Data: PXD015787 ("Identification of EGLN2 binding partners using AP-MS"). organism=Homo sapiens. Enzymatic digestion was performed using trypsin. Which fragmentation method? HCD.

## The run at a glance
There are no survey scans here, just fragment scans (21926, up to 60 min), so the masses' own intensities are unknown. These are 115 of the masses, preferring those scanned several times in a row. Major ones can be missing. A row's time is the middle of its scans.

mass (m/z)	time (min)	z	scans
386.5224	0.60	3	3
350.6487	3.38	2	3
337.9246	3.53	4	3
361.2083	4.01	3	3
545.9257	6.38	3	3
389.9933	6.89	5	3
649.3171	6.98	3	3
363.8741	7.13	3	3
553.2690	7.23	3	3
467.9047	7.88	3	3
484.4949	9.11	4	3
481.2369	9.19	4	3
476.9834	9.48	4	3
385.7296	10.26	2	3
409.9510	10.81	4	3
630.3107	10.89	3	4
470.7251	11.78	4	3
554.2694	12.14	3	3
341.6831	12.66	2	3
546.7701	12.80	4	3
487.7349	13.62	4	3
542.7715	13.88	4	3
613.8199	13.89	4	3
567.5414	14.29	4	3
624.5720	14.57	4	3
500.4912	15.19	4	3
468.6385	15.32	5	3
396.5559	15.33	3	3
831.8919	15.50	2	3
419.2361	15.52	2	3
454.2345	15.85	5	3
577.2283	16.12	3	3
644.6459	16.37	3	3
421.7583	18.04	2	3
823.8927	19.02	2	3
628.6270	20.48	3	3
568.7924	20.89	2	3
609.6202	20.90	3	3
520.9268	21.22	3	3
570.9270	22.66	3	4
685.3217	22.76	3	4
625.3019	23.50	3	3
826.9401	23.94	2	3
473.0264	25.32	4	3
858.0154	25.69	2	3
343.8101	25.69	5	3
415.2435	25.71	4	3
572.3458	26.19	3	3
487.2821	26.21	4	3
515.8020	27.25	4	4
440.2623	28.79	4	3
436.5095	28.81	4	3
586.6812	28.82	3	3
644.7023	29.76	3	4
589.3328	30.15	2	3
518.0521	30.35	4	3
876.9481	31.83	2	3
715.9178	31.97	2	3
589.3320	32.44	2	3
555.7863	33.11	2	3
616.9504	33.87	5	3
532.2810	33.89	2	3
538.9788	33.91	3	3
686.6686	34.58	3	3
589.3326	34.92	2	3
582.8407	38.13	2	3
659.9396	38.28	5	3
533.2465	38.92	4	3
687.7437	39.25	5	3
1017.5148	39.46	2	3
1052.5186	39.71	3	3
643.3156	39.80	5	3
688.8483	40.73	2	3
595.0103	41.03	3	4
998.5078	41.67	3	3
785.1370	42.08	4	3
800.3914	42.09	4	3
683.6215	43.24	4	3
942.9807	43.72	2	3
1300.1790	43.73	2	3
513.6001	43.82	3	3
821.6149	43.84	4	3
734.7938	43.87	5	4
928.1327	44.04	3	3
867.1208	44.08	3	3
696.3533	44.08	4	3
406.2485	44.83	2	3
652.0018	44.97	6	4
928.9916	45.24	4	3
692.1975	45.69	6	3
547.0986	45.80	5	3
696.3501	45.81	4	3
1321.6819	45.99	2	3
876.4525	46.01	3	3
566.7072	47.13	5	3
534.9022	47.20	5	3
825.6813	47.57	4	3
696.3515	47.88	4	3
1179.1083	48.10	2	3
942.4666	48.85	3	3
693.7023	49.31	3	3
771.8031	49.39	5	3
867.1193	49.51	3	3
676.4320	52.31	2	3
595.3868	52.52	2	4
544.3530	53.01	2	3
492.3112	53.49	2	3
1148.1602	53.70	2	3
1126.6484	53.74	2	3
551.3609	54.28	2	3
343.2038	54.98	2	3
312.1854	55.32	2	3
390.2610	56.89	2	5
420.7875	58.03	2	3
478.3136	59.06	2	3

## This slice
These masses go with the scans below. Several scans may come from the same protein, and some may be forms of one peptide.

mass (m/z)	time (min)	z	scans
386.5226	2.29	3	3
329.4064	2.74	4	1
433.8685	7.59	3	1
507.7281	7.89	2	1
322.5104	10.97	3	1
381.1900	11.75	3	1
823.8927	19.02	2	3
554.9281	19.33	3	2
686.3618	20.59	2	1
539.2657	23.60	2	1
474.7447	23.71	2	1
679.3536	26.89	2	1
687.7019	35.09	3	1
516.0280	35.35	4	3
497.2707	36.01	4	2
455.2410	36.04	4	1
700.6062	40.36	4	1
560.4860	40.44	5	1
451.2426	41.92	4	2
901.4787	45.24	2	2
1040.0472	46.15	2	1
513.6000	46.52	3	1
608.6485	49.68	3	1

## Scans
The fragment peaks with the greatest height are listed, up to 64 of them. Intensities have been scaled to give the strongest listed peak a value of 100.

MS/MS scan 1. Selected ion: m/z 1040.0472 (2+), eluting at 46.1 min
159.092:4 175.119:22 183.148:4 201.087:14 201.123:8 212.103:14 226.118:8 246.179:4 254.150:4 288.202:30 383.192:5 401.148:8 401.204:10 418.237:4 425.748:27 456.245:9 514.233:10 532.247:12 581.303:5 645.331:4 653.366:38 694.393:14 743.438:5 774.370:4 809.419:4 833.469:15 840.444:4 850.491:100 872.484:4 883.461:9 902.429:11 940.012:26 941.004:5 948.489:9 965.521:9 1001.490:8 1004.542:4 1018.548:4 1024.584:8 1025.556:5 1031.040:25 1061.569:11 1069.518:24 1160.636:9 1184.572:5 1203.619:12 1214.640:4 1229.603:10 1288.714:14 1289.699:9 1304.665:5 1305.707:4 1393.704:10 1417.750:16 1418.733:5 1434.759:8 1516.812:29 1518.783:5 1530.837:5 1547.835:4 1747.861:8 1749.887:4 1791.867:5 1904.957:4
ID: AEISMLEGAVLDIRYGVSR
Estimated confidence: 99%
Protein: Glutathione S-transferase class-mu 26 kDa isozyme (P08515, Schistosoma japonicum)
Fragment annotation:
175.119 y1
418.237 y4
581.303 y5
850.491 y7
965.521 y8
1305.707 y12
653.366 y12++
1434.759 y13
1547.835 y14
883.461 y16++
940.012 y17++
1004.542 y18++
201.087 b2
401.204 b4
532.247 b5
645.331 b6
774.370 b7
902.429 b9
1001.490 b10
1229.603 b12
1904.957 b18
833.469 y7-NH3
948.489 y8-NH3
1061.569 y9-NH3
1160.636 y10-NH3
1288.714 y12-NH3
1417.750 y13-NH3
1530.837 y14-NH3
383.192 b4-H2O
514.233 b5-H2O
1031.040 precursor-H2O++
201.123 int. IS

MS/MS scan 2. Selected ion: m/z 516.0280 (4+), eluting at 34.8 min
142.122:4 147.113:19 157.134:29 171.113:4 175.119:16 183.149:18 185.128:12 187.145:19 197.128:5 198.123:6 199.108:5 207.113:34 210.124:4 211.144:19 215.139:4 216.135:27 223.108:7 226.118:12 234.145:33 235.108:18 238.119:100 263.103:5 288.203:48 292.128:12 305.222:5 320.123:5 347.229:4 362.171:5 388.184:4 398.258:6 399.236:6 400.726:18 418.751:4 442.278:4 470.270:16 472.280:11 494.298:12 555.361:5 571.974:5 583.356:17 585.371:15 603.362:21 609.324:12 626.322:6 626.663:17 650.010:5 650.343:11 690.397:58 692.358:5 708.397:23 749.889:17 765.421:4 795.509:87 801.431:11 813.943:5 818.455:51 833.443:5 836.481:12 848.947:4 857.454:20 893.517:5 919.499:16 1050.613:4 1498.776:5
ID: IAYSKD(+57.02)FETLKVDFLSK
Estimated confidence: 40%
Close rivals: IAYSKDFE(+57.02)TLKVDFLSK 30%
The doubt is over which residue is modified.
Protein: Glutathione S-transferase class-mu 26 kDa isozyme (P08515, Schistosoma japonicum), if the peptide is right
Fragment annotation (first sequence):
147.113 y1
234.145 y2
347.229 y3
494.298 y4
609.324 y5
708.397 y6
836.481 y7
418.751 y7++
1050.613 y9
1498.776 y12
749.889 y12++
813.943 y13++
857.454 y14++
571.974 y14+++
626.322 y15+++
650.010 y16+++
185.128 b2
216.135 y2-H2O
848.947 b14-H2O++
157.134 a2
362.171 int. VDF
388.184 int. SKD(+57.02)
472.280 int. ETLK
650.343 y16+++ iso1

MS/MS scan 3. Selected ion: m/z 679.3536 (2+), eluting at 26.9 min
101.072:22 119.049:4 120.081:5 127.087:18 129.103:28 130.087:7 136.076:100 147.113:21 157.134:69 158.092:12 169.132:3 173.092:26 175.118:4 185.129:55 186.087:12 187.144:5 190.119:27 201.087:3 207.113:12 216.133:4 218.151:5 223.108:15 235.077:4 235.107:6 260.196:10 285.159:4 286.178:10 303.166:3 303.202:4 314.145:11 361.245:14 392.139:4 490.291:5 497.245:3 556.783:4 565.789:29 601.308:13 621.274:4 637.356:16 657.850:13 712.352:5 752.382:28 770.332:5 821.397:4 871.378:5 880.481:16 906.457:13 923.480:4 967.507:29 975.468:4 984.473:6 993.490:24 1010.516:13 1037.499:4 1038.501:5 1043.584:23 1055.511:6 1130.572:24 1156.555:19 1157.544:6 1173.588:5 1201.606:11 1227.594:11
ID: no reliable match

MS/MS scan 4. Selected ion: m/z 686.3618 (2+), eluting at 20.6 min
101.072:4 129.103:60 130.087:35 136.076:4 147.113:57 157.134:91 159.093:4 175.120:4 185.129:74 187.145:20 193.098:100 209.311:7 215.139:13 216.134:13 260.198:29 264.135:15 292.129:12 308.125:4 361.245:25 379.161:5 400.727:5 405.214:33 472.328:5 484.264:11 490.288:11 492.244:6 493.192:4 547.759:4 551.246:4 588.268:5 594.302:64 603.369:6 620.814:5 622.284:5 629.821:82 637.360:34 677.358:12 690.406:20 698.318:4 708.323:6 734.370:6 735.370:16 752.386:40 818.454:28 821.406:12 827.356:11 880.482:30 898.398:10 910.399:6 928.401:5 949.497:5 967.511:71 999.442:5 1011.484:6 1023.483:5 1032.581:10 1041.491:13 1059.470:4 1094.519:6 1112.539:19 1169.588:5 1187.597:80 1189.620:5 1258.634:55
ID: no reliable match

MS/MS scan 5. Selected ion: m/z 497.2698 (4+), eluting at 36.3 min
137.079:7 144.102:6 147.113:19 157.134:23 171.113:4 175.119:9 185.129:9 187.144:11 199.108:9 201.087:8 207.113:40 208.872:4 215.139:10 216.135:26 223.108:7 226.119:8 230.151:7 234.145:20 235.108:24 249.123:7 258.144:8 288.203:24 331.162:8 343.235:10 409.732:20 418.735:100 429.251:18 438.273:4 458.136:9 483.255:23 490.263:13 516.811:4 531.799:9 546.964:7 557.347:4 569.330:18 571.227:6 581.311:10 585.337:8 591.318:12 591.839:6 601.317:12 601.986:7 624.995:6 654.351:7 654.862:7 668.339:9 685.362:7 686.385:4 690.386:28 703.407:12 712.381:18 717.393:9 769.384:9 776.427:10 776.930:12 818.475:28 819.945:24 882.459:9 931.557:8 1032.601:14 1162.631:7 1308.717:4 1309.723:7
ID: IAYSKDFETLKVD(-18.01)FLSK
Estimated confidence: 75%
Close rivals: IAYSKDFETLKVDFLS(-18.01)K 10%
The doubt is over which residue is modified.
Protein: Glutathione S-transferase class-mu 26 kDa isozyme (P08515, Schistosoma japonicum)
Fragment annotation (first sequence):
147.113 y1
234.145 y2
591.318 y5
690.386 y6
818.475 y7
931.557 y8
1032.601 y9
516.811 y9++
1308.717 y11
654.862 y11++
712.381 y12++
776.427 y13++
819.945 y14++
546.964 y14+++
601.317 y15+++
624.995 y16+++
185.129 b2
216.135 y2-H2O
331.162 b6-NH3++
157.134 a2
343.235 int. TLK
438.273 int. LKVD(-18.01)
776.930 y13++ iso1

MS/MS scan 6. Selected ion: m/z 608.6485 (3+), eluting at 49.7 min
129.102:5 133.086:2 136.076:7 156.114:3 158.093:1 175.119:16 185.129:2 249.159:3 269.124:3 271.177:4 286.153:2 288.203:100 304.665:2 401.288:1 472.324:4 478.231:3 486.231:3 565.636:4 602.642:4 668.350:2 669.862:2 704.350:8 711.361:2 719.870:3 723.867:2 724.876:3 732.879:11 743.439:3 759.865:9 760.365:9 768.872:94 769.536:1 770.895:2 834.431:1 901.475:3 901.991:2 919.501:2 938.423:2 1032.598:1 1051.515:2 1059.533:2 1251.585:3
ID: ERAEISMLEGAVLDIR, carrying a sodium ion in place of a proton (+21.982 Da) at an undetermined site
Estimated confidence: 40%
Protein: Glutathione S-transferase class-mu 26 kDa isozyme (P08515, Schistosoma japonicum), if the peptide is right
Fragment annotation:
175.119 y1
288.203 y2
743.439 y7
669.862 y12++
565.636 y15+++
286.153 b2
486.231 b4
711.361 b13++
768.872 b14++
158.093 y1-NH3
271.177 y2-NH3
269.124 b2-NH3
759.865 b14-H2O++
760.365 b14-NH3++
602.642 precursor-H2O+++

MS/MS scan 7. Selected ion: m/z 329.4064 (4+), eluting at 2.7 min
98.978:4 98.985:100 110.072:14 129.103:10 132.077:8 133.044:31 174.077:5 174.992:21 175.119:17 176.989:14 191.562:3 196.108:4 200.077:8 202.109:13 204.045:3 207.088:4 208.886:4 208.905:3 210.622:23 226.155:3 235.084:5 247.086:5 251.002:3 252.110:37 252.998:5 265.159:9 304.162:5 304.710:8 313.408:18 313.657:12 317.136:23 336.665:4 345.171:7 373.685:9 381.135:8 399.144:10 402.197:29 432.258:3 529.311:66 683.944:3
ID: HNM(+15.99)LGGC(+57.02)PKER
Estimated confidence: 99%
Protein: Glutathione S-transferase class-mu 26 kDa isozyme (P08515, Schistosoma japonicum)
Fragment annotation:
175.119 y1
304.162 y2
432.258 y3
529.311 y4
265.159 y4++
345.171 y5++
373.685 y6++
402.197 y7++
252.110 b2
399.144 b3
200.077 b3++
336.665 y5-NH3++
235.084 b2-NH3
381.135 b3-H2O
191.562 b3-NH3++
313.408 precursor-CH4SO++++
226.155 int. PK
110.072 imm. H
133.044 imm. C(cam)
313.657 precursor-CH4SO++++ iso1

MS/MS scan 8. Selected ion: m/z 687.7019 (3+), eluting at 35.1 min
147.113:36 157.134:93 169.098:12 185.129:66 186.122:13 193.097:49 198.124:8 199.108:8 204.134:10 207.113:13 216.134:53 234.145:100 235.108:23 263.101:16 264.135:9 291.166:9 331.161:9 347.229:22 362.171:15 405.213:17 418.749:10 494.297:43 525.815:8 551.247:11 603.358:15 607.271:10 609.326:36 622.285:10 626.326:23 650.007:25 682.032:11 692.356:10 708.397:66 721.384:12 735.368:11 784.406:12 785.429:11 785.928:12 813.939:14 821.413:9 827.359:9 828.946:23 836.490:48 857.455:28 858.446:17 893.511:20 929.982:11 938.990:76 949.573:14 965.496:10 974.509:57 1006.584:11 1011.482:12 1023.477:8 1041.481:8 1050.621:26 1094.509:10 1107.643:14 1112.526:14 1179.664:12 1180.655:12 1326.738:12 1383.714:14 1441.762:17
ID: IAYSK(+57.02)DFETLKVDFLSK
Estimated confidence: 60%
Protein: Glutathione S-transferase class-mu 26 kDa isozyme (P08515, Schistosoma japonicum), if the peptide is right
Fragment annotation:
147.113 y1
234.145 y2
347.229 y3
494.297 y4
609.326 y5
708.397 y6
836.490 y7
418.749 y7++
949.573 y8
1050.621 y9
525.815 y9++
1179.664 y10
1326.738 y11
1441.762 y12
721.384 y12++
813.939 y13++
857.455 y14++
938.990 y15++
626.326 y15+++
974.509 y16++
650.007 y16+++
185.129 b2
735.368 b6
1011.482 b8
1112.526 b9
784.406 b13++
216.134 y2-H2O
929.982 y15-H2O++
965.496 y16-H2O++
1094.509 b9-H2O
157.134 a2
682.032 precursor-NH3+++
207.113 int. AY-CO
235.108 int. AY
263.101 int. DF
362.171 int. VDF
551.247 int. YSK(+57.02)D

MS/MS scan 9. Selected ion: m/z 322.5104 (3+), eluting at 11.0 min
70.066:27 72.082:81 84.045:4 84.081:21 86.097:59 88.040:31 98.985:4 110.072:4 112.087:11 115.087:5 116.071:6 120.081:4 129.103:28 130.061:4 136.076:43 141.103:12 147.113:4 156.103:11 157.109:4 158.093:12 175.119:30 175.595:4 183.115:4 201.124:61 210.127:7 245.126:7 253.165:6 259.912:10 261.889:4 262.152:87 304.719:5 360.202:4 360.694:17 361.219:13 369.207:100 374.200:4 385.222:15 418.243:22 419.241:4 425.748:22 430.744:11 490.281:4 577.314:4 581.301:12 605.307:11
Relative to scan 1, the neutral mass is about 1113.57 Da lighter. Recurring here: scan 1's y1, y4 and y5.
ID: DIRYGVSR
Estimated confidence: 99%
Protein: Glutathione S-transferase class-mu 26 kDa isozyme (P08515, Schistosoma japonicum)
Fragment annotation:
175.119 y1
262.152 y2
361.219 y3
418.243 y4
581.301 y5
369.207 y6++
425.748 y7++
385.222 b3
605.307 b5
157.109 y1-H2O
158.093 y1-NH3
245.126 y2-NH3
360.202 y6-H2O++
360.694 y6-NH3++
88.040 a1
201.124 a2
577.314 a5
490.281 int. IRYG
72.082 imm. V
86.097 imm. L/I
112.087 imm. R-NH3
136.076 imm. Y

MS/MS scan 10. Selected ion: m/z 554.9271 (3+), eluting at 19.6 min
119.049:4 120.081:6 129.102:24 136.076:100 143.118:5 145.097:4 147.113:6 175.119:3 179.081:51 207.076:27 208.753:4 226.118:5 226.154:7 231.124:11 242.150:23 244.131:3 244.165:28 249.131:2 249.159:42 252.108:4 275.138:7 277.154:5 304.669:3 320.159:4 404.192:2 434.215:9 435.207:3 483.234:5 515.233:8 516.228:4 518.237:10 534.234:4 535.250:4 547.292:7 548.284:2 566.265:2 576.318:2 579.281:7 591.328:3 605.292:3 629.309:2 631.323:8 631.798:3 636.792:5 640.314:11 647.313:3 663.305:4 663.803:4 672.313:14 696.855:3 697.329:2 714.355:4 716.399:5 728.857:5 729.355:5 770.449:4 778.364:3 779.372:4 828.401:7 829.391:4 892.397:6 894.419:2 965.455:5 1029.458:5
ID: (+43.01)-YIADKHNM(+15.99)LGGC(+57.02)PK
Estimated confidence: 85%
Protein: Glutathione S-transferase class-mu 26 kDa isozyme (P08515, Schistosoma japonicum)
Fragment annotation:
147.113 y1
244.165 y2
404.192 y3
518.237 y5
631.323 y6
778.364 y7
892.397 y8
1029.458 y9
515.233 y9++
579.281 y10++
636.792 y11++
672.313 y12++
728.857 y13++
207.076 b1
320.159 b2
129.102 y1-H2O
226.154 y2-H2O
714.355 y7-CH4SO
828.401 y8-CH4SO
965.455 y9-CH4SO
483.234 y9-CH4SO++
640.314 y12-CH4SO++
663.305 y12-H2O++
663.803 y12-NH3++
696.855 y13-CH4SO++
179.081 a1
244.131 int. DK
252.108 int. HN
136.076 imm. Y
729.355 y13++ iso1

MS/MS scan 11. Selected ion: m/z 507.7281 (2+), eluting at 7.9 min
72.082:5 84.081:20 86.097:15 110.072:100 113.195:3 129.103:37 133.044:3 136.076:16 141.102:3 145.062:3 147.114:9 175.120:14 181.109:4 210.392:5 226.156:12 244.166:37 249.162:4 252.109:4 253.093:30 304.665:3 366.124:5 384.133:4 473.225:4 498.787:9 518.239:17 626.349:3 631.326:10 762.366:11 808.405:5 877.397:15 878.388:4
Relative to scan 10, this peptide measures about 648.32 Da lighter. Shared peaks include that scan's y1, y2, y5 and y6.
ID: HN(+0.98)MLGGC(+57.02)PK
Estimated confidence: 99%
Protein: Glutathione S-transferase class-mu 26 kDa isozyme (P08515, Schistosoma japonicum)
Fragment annotation:
147.114 y1
244.166 y2
518.239 y5
631.326 y6
762.366 y7
877.397 y8
253.093 b2
384.133 b3
129.103 y1-H2O
226.156 y2-H2O
366.124 b3-H2O
84.081 imm. K-NH3
86.097 imm. L/I
110.072 imm. H
133.044 imm. C(cam)

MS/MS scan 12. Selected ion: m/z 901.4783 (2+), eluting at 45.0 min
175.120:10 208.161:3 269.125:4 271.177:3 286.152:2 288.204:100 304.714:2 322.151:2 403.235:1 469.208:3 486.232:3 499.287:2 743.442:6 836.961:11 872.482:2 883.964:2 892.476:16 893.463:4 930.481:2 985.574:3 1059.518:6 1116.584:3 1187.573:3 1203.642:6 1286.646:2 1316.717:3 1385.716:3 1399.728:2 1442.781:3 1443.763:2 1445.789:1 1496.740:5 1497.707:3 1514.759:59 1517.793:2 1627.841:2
ID: ERAEISMLEGAVLDIR
Estimated confidence: 99%
Protein: Glutathione S-transferase class-mu 26 kDa isozyme (P08515, Schistosoma japonicum)
Fragment annotation:
175.120 y1
288.204 y2
403.235 y3
743.442 y7
872.482 y8
985.574 y9
1203.642 y11
1316.717 y12
836.961 y15++
286.152 b2
486.232 b4
930.481 b8
1059.518 b9
1187.573 b11
1286.646 b12
1399.728 b13
1514.759 b14
1627.841 b15
271.177 y2-NH3
499.287 y4-NH3
269.125 b2-NH3
469.208 b4-NH3
1496.740 b14-H2O
892.476 precursor-H2O++

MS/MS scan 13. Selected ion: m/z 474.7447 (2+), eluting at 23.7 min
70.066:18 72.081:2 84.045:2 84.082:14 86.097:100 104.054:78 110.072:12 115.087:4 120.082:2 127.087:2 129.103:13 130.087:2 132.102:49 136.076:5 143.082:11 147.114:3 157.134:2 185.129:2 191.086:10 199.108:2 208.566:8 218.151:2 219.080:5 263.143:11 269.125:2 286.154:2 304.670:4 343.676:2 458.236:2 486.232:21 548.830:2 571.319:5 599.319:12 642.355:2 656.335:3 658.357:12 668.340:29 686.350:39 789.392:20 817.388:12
Relative to scan 12, this peptide measures about 853.47 Da lighter. Recurring here: that scan's b2 and b4. Shifted by that mass: scan 12's y9 to 132.102 (y1 here).
ID: ERAEISML
Estimated confidence: 95%
Protein: Glutathione S-transferase class-mu 26 kDa isozyme (P08515, Schistosoma japonicum)
Fragment annotation:
132.102 y1
263.143 y2
286.154 b2
486.232 b4
599.319 b5
686.350 b6
343.676 b6++
817.388 b7
269.125 b2-NH3
668.340 b6-H2O
458.236 a4
571.319 a5
658.357 a6
789.392 a7
191.086 int. SM-CO
219.080 int. SM
84.045 imm. E-H2O
86.097 imm. L/I
104.054 imm. M

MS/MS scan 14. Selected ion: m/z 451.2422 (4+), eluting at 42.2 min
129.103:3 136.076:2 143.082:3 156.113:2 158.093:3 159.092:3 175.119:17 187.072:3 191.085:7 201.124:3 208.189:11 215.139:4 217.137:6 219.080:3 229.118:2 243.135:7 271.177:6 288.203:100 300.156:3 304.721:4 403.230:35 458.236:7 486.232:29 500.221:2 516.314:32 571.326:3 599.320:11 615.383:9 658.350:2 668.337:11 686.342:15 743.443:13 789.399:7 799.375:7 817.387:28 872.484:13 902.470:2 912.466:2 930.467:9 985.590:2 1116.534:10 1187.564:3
The same neutral mass as scan 12, at another charge, but 3 min earlier. Shared peaks include scan 12's b4, b8, b11, y1, y2, y3, y7 and y8.
ID: ERAEISMLEGAVLDIR
Estimated confidence: 99%
Protein: Glutathione S-transferase class-mu 26 kDa isozyme (P08515, Schistosoma japonicum)
Fragment annotation:
175.119 y1
288.203 y2
403.230 y3
516.314 y4
615.383 y5
743.443 y7
872.484 y8
486.232 b4
599.320 b5
686.342 b6
817.387 b7
930.467 b8
1116.534 b10
1187.564 b11
158.093 y1-NH3
271.177 y2-NH3
668.337 b6-H2O
799.375 b7-H2O
912.466 b8-H2O
458.236 a4
658.350 a6
187.072 int. EG
191.085 int. SM-CO
201.124 int. IS
215.139 int. EI-CO
219.080 int. SM
229.118 int. LD
243.135 int. EI
300.156 int. LEG

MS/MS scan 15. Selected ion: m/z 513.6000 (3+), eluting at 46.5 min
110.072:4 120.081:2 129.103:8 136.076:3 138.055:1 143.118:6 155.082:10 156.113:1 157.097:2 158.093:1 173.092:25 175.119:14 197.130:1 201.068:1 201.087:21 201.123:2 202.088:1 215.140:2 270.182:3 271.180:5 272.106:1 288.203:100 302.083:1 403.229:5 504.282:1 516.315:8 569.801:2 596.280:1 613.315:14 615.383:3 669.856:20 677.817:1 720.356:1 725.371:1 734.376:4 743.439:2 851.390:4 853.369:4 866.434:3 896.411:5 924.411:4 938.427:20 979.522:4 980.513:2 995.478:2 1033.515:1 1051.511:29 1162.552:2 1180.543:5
Compared with scan 14, this peptide measures about 263.16 Da lighter. Shared peaks include scan 14's y1, y2, y3, y4, y5 and y7. Shifted by that mass: scan 14's b10 to 853.369 (b8 here), b11 to 924.411 (b9 here).
ID: AEISMLEGAVLDIR, carrying a sodium ion in place of a proton (+21.982 Da) at an undetermined site
Estimated confidence: 90%
Protein: Glutathione S-transferase class-mu 26 kDa isozyme (P08515, Schistosoma japonicum)
Fragment annotation:
175.119 y1
288.203 y2
403.229 y3
516.315 y4
615.383 y5
743.439 y7
504.282 y9++
569.801 y10++
613.315 y11++
669.856 y12++
734.376 y13++
201.087 b2
853.369 b8
924.411 b9
158.093 y1-NH3
271.180 y2-NH3
725.371 y13-H2O++
173.092 a2
896.411 a9
201.123 int. IS

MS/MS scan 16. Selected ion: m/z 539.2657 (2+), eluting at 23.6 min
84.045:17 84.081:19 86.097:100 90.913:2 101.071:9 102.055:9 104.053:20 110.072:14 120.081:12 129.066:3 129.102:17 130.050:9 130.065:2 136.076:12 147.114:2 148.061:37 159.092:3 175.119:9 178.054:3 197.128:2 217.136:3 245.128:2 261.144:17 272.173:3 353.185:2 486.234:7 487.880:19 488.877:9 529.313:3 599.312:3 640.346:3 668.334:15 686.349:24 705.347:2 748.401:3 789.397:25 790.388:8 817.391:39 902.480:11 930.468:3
Against scan 13, the neutral mass is about 129.04 Da heavier. Recurring here: that scan's b4, b5, b6 and b7. Moved by the same mass: scan 13's y1 to 261.144 (y2 here).
ID: ERAEISMLE
Estimated confidence: 98%
Protein: Glutathione S-transferase class-mu 26 kDa isozyme (P08515, Schistosoma japonicum)
Fragment annotation:
148.061 y1
261.144 y2
486.234 b4
599.312 b5
686.349 b6
817.391 b7
930.468 b8
130.050 y1-H2O
668.334 b6-H2O
102.055 a1
789.397 a7
902.480 a8
84.045 imm. E-H2O
86.097 imm. L/I
104.053 imm. M

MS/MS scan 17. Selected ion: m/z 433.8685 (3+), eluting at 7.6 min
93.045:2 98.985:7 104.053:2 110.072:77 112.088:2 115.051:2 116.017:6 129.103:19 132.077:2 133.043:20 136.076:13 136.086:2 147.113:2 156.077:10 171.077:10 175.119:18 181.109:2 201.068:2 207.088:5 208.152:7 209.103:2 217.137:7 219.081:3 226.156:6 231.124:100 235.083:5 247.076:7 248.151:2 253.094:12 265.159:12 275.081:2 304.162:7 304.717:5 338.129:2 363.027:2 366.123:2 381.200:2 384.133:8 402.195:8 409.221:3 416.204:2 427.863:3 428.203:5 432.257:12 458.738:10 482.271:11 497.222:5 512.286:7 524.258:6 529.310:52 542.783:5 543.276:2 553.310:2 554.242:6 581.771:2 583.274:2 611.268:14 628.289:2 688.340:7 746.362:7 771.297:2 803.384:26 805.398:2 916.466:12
Relative to scan 11, this peptide measures about 285.14 Da heavier. Recurring here: that scan's b2 and b3. Shifted by that mass: that scan's y1 to 432.257 (y3 here), y2 to 529.310 (y4 here), y5 to 803.384 (y7 here), y6 to 916.466 (y8 here).
ID: HN(+0.98)MLGGC(+57.02)PKER
Estimated confidence: 99%
Protein: Glutathione S-transferase class-mu 26 kDa isozyme (P08515, Schistosoma japonicum)
Fragment annotation:
175.119 y1
304.162 y2
432.257 y3
529.310 y4
265.159 y4++
746.362 y6
803.384 y7
402.195 y7++
916.466 y8
458.738 y8++
524.258 y9++
581.771 y10++
253.094 b2
384.133 b3
497.222 b4
554.242 b5
771.297 b7
512.286 y4-NH3
235.083 b2-H2O
366.123 b3-H2O
427.863 precursor-H2O+++
115.051 int. GG
219.081 int. N(+0.98)M-CO
226.156 int. PK
247.076 int. N(+0.98)M
275.081 int. GGC(+57.02)
104.053 imm. M
110.072 imm. H
112.088 imm. R-NH3
133.043 imm. C(cam)

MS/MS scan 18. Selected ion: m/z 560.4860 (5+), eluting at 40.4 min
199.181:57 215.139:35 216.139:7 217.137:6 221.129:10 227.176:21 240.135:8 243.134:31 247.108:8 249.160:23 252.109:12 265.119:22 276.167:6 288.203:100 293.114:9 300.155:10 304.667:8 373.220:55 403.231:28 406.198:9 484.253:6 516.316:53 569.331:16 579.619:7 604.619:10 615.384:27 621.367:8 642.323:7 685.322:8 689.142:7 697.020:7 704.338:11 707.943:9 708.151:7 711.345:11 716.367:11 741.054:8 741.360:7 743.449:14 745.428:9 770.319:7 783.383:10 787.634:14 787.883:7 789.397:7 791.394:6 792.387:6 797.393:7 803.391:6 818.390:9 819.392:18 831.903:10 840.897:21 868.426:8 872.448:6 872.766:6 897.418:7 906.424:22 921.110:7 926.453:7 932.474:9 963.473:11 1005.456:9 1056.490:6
ID: HNMLGGC(+57.02)PKERAEISMLEGAVLDIR picked at isotope +2
Estimated confidence: 99%
Protein: Glutathione S-transferase class-mu 26 kDa isozyme (P08515, Schistosoma japonicum)
Fragment annotation:
288.203 y2
403.231 y3
516.316 y4
615.384 y5
743.449 y7
252.109 b2
770.319 b7
797.393 b14++
840.897 b15++
906.424 b16++
604.619 b16+++
642.323 b17+++
685.322 b18+++
704.338 b19+++
831.903 b15-H2O++
897.418 b16-H2O++
300.155 int. LEG

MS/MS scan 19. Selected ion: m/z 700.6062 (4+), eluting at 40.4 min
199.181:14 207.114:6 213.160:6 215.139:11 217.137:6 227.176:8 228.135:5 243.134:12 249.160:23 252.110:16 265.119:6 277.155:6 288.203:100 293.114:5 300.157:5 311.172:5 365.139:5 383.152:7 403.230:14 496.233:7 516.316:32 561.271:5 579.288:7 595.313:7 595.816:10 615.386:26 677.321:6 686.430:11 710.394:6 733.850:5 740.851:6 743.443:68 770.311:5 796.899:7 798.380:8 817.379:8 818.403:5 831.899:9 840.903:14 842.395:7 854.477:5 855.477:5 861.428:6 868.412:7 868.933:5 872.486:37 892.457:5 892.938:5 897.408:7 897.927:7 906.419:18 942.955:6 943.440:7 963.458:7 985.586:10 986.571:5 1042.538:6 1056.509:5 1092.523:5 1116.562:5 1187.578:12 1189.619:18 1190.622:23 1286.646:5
ID: HNMLGGC(+57.02)PKERAEISMLEGAVLDIR picked at isotope +3
Estimated confidence: 99%
Protein: Glutathione S-transferase class-mu 26 kDa isozyme (P08515, Schistosoma japonicum)
Fragment annotation:
288.203 y2
403.230 y3
516.316 y4
615.386 y5
686.430 y6
743.443 y7
872.486 y8
252.110 b2
383.152 b3
496.233 b4
770.311 b7
740.851 b13++
840.903 b15++
906.419 b16++
854.477 y8-H2O
365.139 b3-H2O
831.899 b15-H2O++
897.408 b16-H2O++
213.160 int. VL
215.139 int. EI-CO
228.135 int. LGG
243.134 int. EI
300.157 int. LEG
855.477 y8-H2O iso1

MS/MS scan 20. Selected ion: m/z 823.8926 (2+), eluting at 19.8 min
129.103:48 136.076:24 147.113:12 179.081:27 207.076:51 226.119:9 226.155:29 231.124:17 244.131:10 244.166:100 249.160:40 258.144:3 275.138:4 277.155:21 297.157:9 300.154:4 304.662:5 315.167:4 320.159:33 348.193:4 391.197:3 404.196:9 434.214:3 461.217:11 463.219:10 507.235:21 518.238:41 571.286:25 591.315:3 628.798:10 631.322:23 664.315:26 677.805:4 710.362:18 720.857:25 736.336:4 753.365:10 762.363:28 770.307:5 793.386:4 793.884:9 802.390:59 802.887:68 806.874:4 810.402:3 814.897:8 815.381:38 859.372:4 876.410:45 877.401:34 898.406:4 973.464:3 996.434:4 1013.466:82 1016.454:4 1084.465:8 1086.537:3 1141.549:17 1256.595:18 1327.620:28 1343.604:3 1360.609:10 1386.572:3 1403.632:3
Compared with scan 10, this peptide measures about 15.99 Da lighter. Shared peaks include scan 10's b1, b2, y1, y2, y3, y5 and y6. Moved by the same mass, divided by the ion's charge: that scan's y7 to 762.363, y8 to 876.410, y9 to 1013.466, y9++ to 507.235, y10++ to 571.286.
ID: (+43.01)-YIADKHNMLGGC(+57.02)PK
Estimated confidence: 90%
Protein: Glutathione S-transferase class-mu 26 kDa isozyme (P08515, Schistosoma japonicum)
Fragment annotation:
147.113 y1
244.166 y2
404.196 y3
461.217 y4
518.238 y5
631.322 y6
762.363 y7
876.410 y8
1013.466 y9
507.235 y9++
1141.549 y10
571.286 y10++
1256.595 y11
628.798 y11++
1327.620 y12
664.315 y12++
720.857 y13++
207.076 b1
320.159 b2
391.197 b3
1016.454 b8
1403.632 b12
129.103 y1-H2O
226.155 y2-H2O
859.372 y8-NH3
996.434 y9-NH3
753.365 b6-H2O
434.214 b7-H2O++
179.081 a1
815.381 precursor-NH3++
244.131 int. DK
300.154 int. IAD
315.167 int. ADK
136.076 imm. Y

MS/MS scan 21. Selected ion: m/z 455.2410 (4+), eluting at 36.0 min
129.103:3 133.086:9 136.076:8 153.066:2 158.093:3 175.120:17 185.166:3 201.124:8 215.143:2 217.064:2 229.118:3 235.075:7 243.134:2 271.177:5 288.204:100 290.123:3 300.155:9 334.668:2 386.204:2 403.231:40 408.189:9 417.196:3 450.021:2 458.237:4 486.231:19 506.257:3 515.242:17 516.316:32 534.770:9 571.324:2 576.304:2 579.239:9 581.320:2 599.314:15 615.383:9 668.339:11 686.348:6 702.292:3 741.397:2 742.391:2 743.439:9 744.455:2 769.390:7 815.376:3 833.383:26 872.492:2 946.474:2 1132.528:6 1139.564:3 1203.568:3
Relative to scan 12, this peptide measures about 15.99 Da heavier. Recurring here: scan 12's b4, y1, y2, y3, y7 and y8. Moved by the same mass: scan 12's b8 to 946.474, b11 to 1203.568.
ID: ERAEISM(+15.99)LEGAVLDIR
Estimated confidence: 99%
Protein: Glutathione S-transferase class-mu 26 kDa isozyme (P08515, Schistosoma japonicum)
Fragment annotation:
175.120 y1
288.204 y2
403.231 y3
516.316 y4
615.383 y5
743.439 y7
872.492 y8
486.231 b4
599.314 b5
686.348 b6
833.383 b7
417.196 b7++
946.474 b8
1132.528 b10
1203.568 b11
158.093 y1-NH3
271.177 y2-NH3
386.204 y3-NH3
668.339 b6-H2O
334.668 b6-H2O++
769.390 b7-CH4SO
815.376 b7-H2O
408.189 b7-H2O++
1139.564 b11-CH4SO
458.237 a4
571.324 a5
201.124 int. IS
217.064 int. SM(+15.99)-H2O
229.118 int. LD
235.075 int. SM(+15.99)
243.134 int. EI
300.155 int. LEG

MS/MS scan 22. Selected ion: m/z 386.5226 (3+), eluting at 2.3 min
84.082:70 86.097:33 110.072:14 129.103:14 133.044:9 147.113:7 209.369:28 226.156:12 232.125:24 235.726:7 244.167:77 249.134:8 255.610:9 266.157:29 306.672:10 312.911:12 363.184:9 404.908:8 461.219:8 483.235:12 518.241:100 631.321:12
Against scan 10, the neutral mass is about 505.21 Da lighter. Recurring here: that scan's y1, y2, y5 and y6.
ID: KHNM(+15.99)LGGC(+57.02)PK
Estimated confidence: 99%
Protein: Glutathione S-transferase class-mu 26 kDa isozyme (P08515, Schistosoma japonicum)
Fragment annotation:
147.113 y1
244.167 y2
461.219 y4
518.241 y5
631.321 y6
266.157 b2
129.103 y1-H2O
226.156 y2-H2O
249.134 b2-NH3
363.184 b3-NH3
255.610 b4-NH3++
84.082 imm. K-NH3
86.097 imm. L/I
110.072 imm. H
133.044 imm. C(cam)

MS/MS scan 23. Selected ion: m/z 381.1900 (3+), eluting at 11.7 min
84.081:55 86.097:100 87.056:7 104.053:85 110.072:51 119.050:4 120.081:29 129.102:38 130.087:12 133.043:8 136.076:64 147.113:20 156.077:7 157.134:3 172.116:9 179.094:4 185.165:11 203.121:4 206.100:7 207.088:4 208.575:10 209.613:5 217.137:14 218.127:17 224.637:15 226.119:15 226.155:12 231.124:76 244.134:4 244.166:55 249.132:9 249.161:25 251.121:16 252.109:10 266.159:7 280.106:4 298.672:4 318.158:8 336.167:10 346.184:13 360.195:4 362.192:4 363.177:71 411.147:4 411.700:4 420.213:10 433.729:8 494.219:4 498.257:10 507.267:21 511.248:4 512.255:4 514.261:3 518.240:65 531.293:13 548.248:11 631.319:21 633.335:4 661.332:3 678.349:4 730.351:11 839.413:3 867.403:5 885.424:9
Against scan 22, this peptide measures about 16.00 Da lighter. The peaks in common include that scan's b2, y1, y2, y5 and y6.
ID: KHNMLGGC(+57.02)PK
Estimated confidence: 95%
Protein: Glutathione S-transferase class-mu 26 kDa isozyme (P08515, Schistosoma japonicum)
Fragment annotation:
147.113 y1
244.166 y2
518.240 y5
631.319 y6
266.159 b2
511.248 b4
129.102 y1-H2O
130.087 y1-NH3
226.155 y2-H2O
249.132 b2-NH3
362.192 b3-H2O
363.177 b3-NH3
494.219 b4-NH3
252.109 int. HN
84.081 imm. K-NH3
86.097 imm. L/I
87.056 imm. N
104.053 imm. M
110.072 imm. H
133.043 imm. C(cam)

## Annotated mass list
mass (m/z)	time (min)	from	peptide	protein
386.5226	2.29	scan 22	KHNM(+15.99)LGGC(+57.02)PK	Glutathione S-transferase class-mu 26 kDa isozyme (P08515)
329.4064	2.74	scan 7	HNM(+15.99)LGGC(+57.02)PKER	Glutathione S-transferase class-mu 26 kDa isozyme (P08515)
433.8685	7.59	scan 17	HN(+0.98)MLGGC(+57.02)PKER	Glutathione S-transferase class-mu 26 kDa isozyme (P08515)
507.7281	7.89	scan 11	HN(+0.98)MLGGC(+57.02)PK	Glutathione S-transferase class-mu 26 kDa isozyme (P08515)
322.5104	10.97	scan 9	DIRYGVSR	Glutathione S-transferase class-mu 26 kDa isozyme (P08515)
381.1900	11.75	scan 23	KHNMLGGC(+57.02)PK	Glutathione S-transferase class-mu 26 kDa isozyme (P08515)
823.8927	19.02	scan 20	(+43.01)-YIADKHNMLGGC(+57.02)PK	Glutathione S-transferase class-mu 26 kDa isozyme (P08515)
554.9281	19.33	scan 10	(+43.01)-YIADKHNM(+15.99)LGGC(+57.02)PK	Glutathione S-transferase class-mu 26 kDa isozyme (P08515)
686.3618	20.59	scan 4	unassigned	-
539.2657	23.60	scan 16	ERAEISMLE	Glutathione S-transferase class-mu 26 kDa isozyme (P08515)
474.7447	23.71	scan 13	ERAEISML	Glutathione S-transferase class-mu 26 kDa isozyme (P08515)
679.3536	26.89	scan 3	unassigned	-
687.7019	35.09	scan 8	IAYSK(+57.02)DFETLKVDFLSK (uncertain)	Glutathione S-transferase class-mu 26 kDa isozyme (P08515), if the peptide is right
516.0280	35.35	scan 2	IAYSKD(+57.02)FETLKVDFLSK (only a guess)	Glutathione S-transferase class-mu 26 kDa isozyme (P08515), if the peptide is right
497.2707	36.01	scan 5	IAYSKDFETLKVD(-18.01)FLSK (site uncertain)	Glutathione S-transferase class-mu 26 kDa isozyme (P08515)
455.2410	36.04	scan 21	ERAEISM(+15.99)LEGAVLDIR	Glutathione S-transferase class-mu 26 kDa isozyme (P08515)
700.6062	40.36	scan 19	HNMLGGC(+57.02)PKERAEISMLEGAVLDIR picked at isotope +3	Glutathione S-transferase class-mu 26 kDa isozyme (P08515)
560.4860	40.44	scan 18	HNMLGGC(+57.02)PKERAEISMLEGAVLDIR picked at isotope +2	Glutathione S-transferase class-mu 26 kDa isozyme (P08515)
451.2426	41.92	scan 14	ERAEISMLEGAVLDIR	Glutathione S-transferase class-mu 26 kDa isozyme (P08515)
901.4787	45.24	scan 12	ERAEISMLEGAVLDIR	Glutathione S-transferase class-mu 26 kDa isozyme (P08515)
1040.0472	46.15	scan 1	AEISMLEGAVLDIRYGVSR	Glutathione S-transferase class-mu 26 kDa isozyme (P08515)
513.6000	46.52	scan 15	AEISMLEGAVLDIR with a sodium ion in place of a proton (+21.982 Da) (unlocalised)	Glutathione S-transferase class-mu 26 kDa isozyme (P08515)
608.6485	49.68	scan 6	ERAEISMLEGAVLDIR + a sodium ion in place of a proton (+21.982 Da) (site open) (only a guess)	Glutathione S-transferase class-mu 26 kDa isozyme (P08515), if the peptide is right

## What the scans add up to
- Scans 1, 5, 7, 9, 10, 11, 12, 13, 14, 15, 16, 17, 18, 19, 20, 21, 22 and 23: 12 peptides of Glutathione S-transferase class-mu 26 kDa isozyme (P08515, Schistosoma japonicum). These scans cover residues 74-125 of its 218 residues. Scans 2, 6 and 8 may belong here too.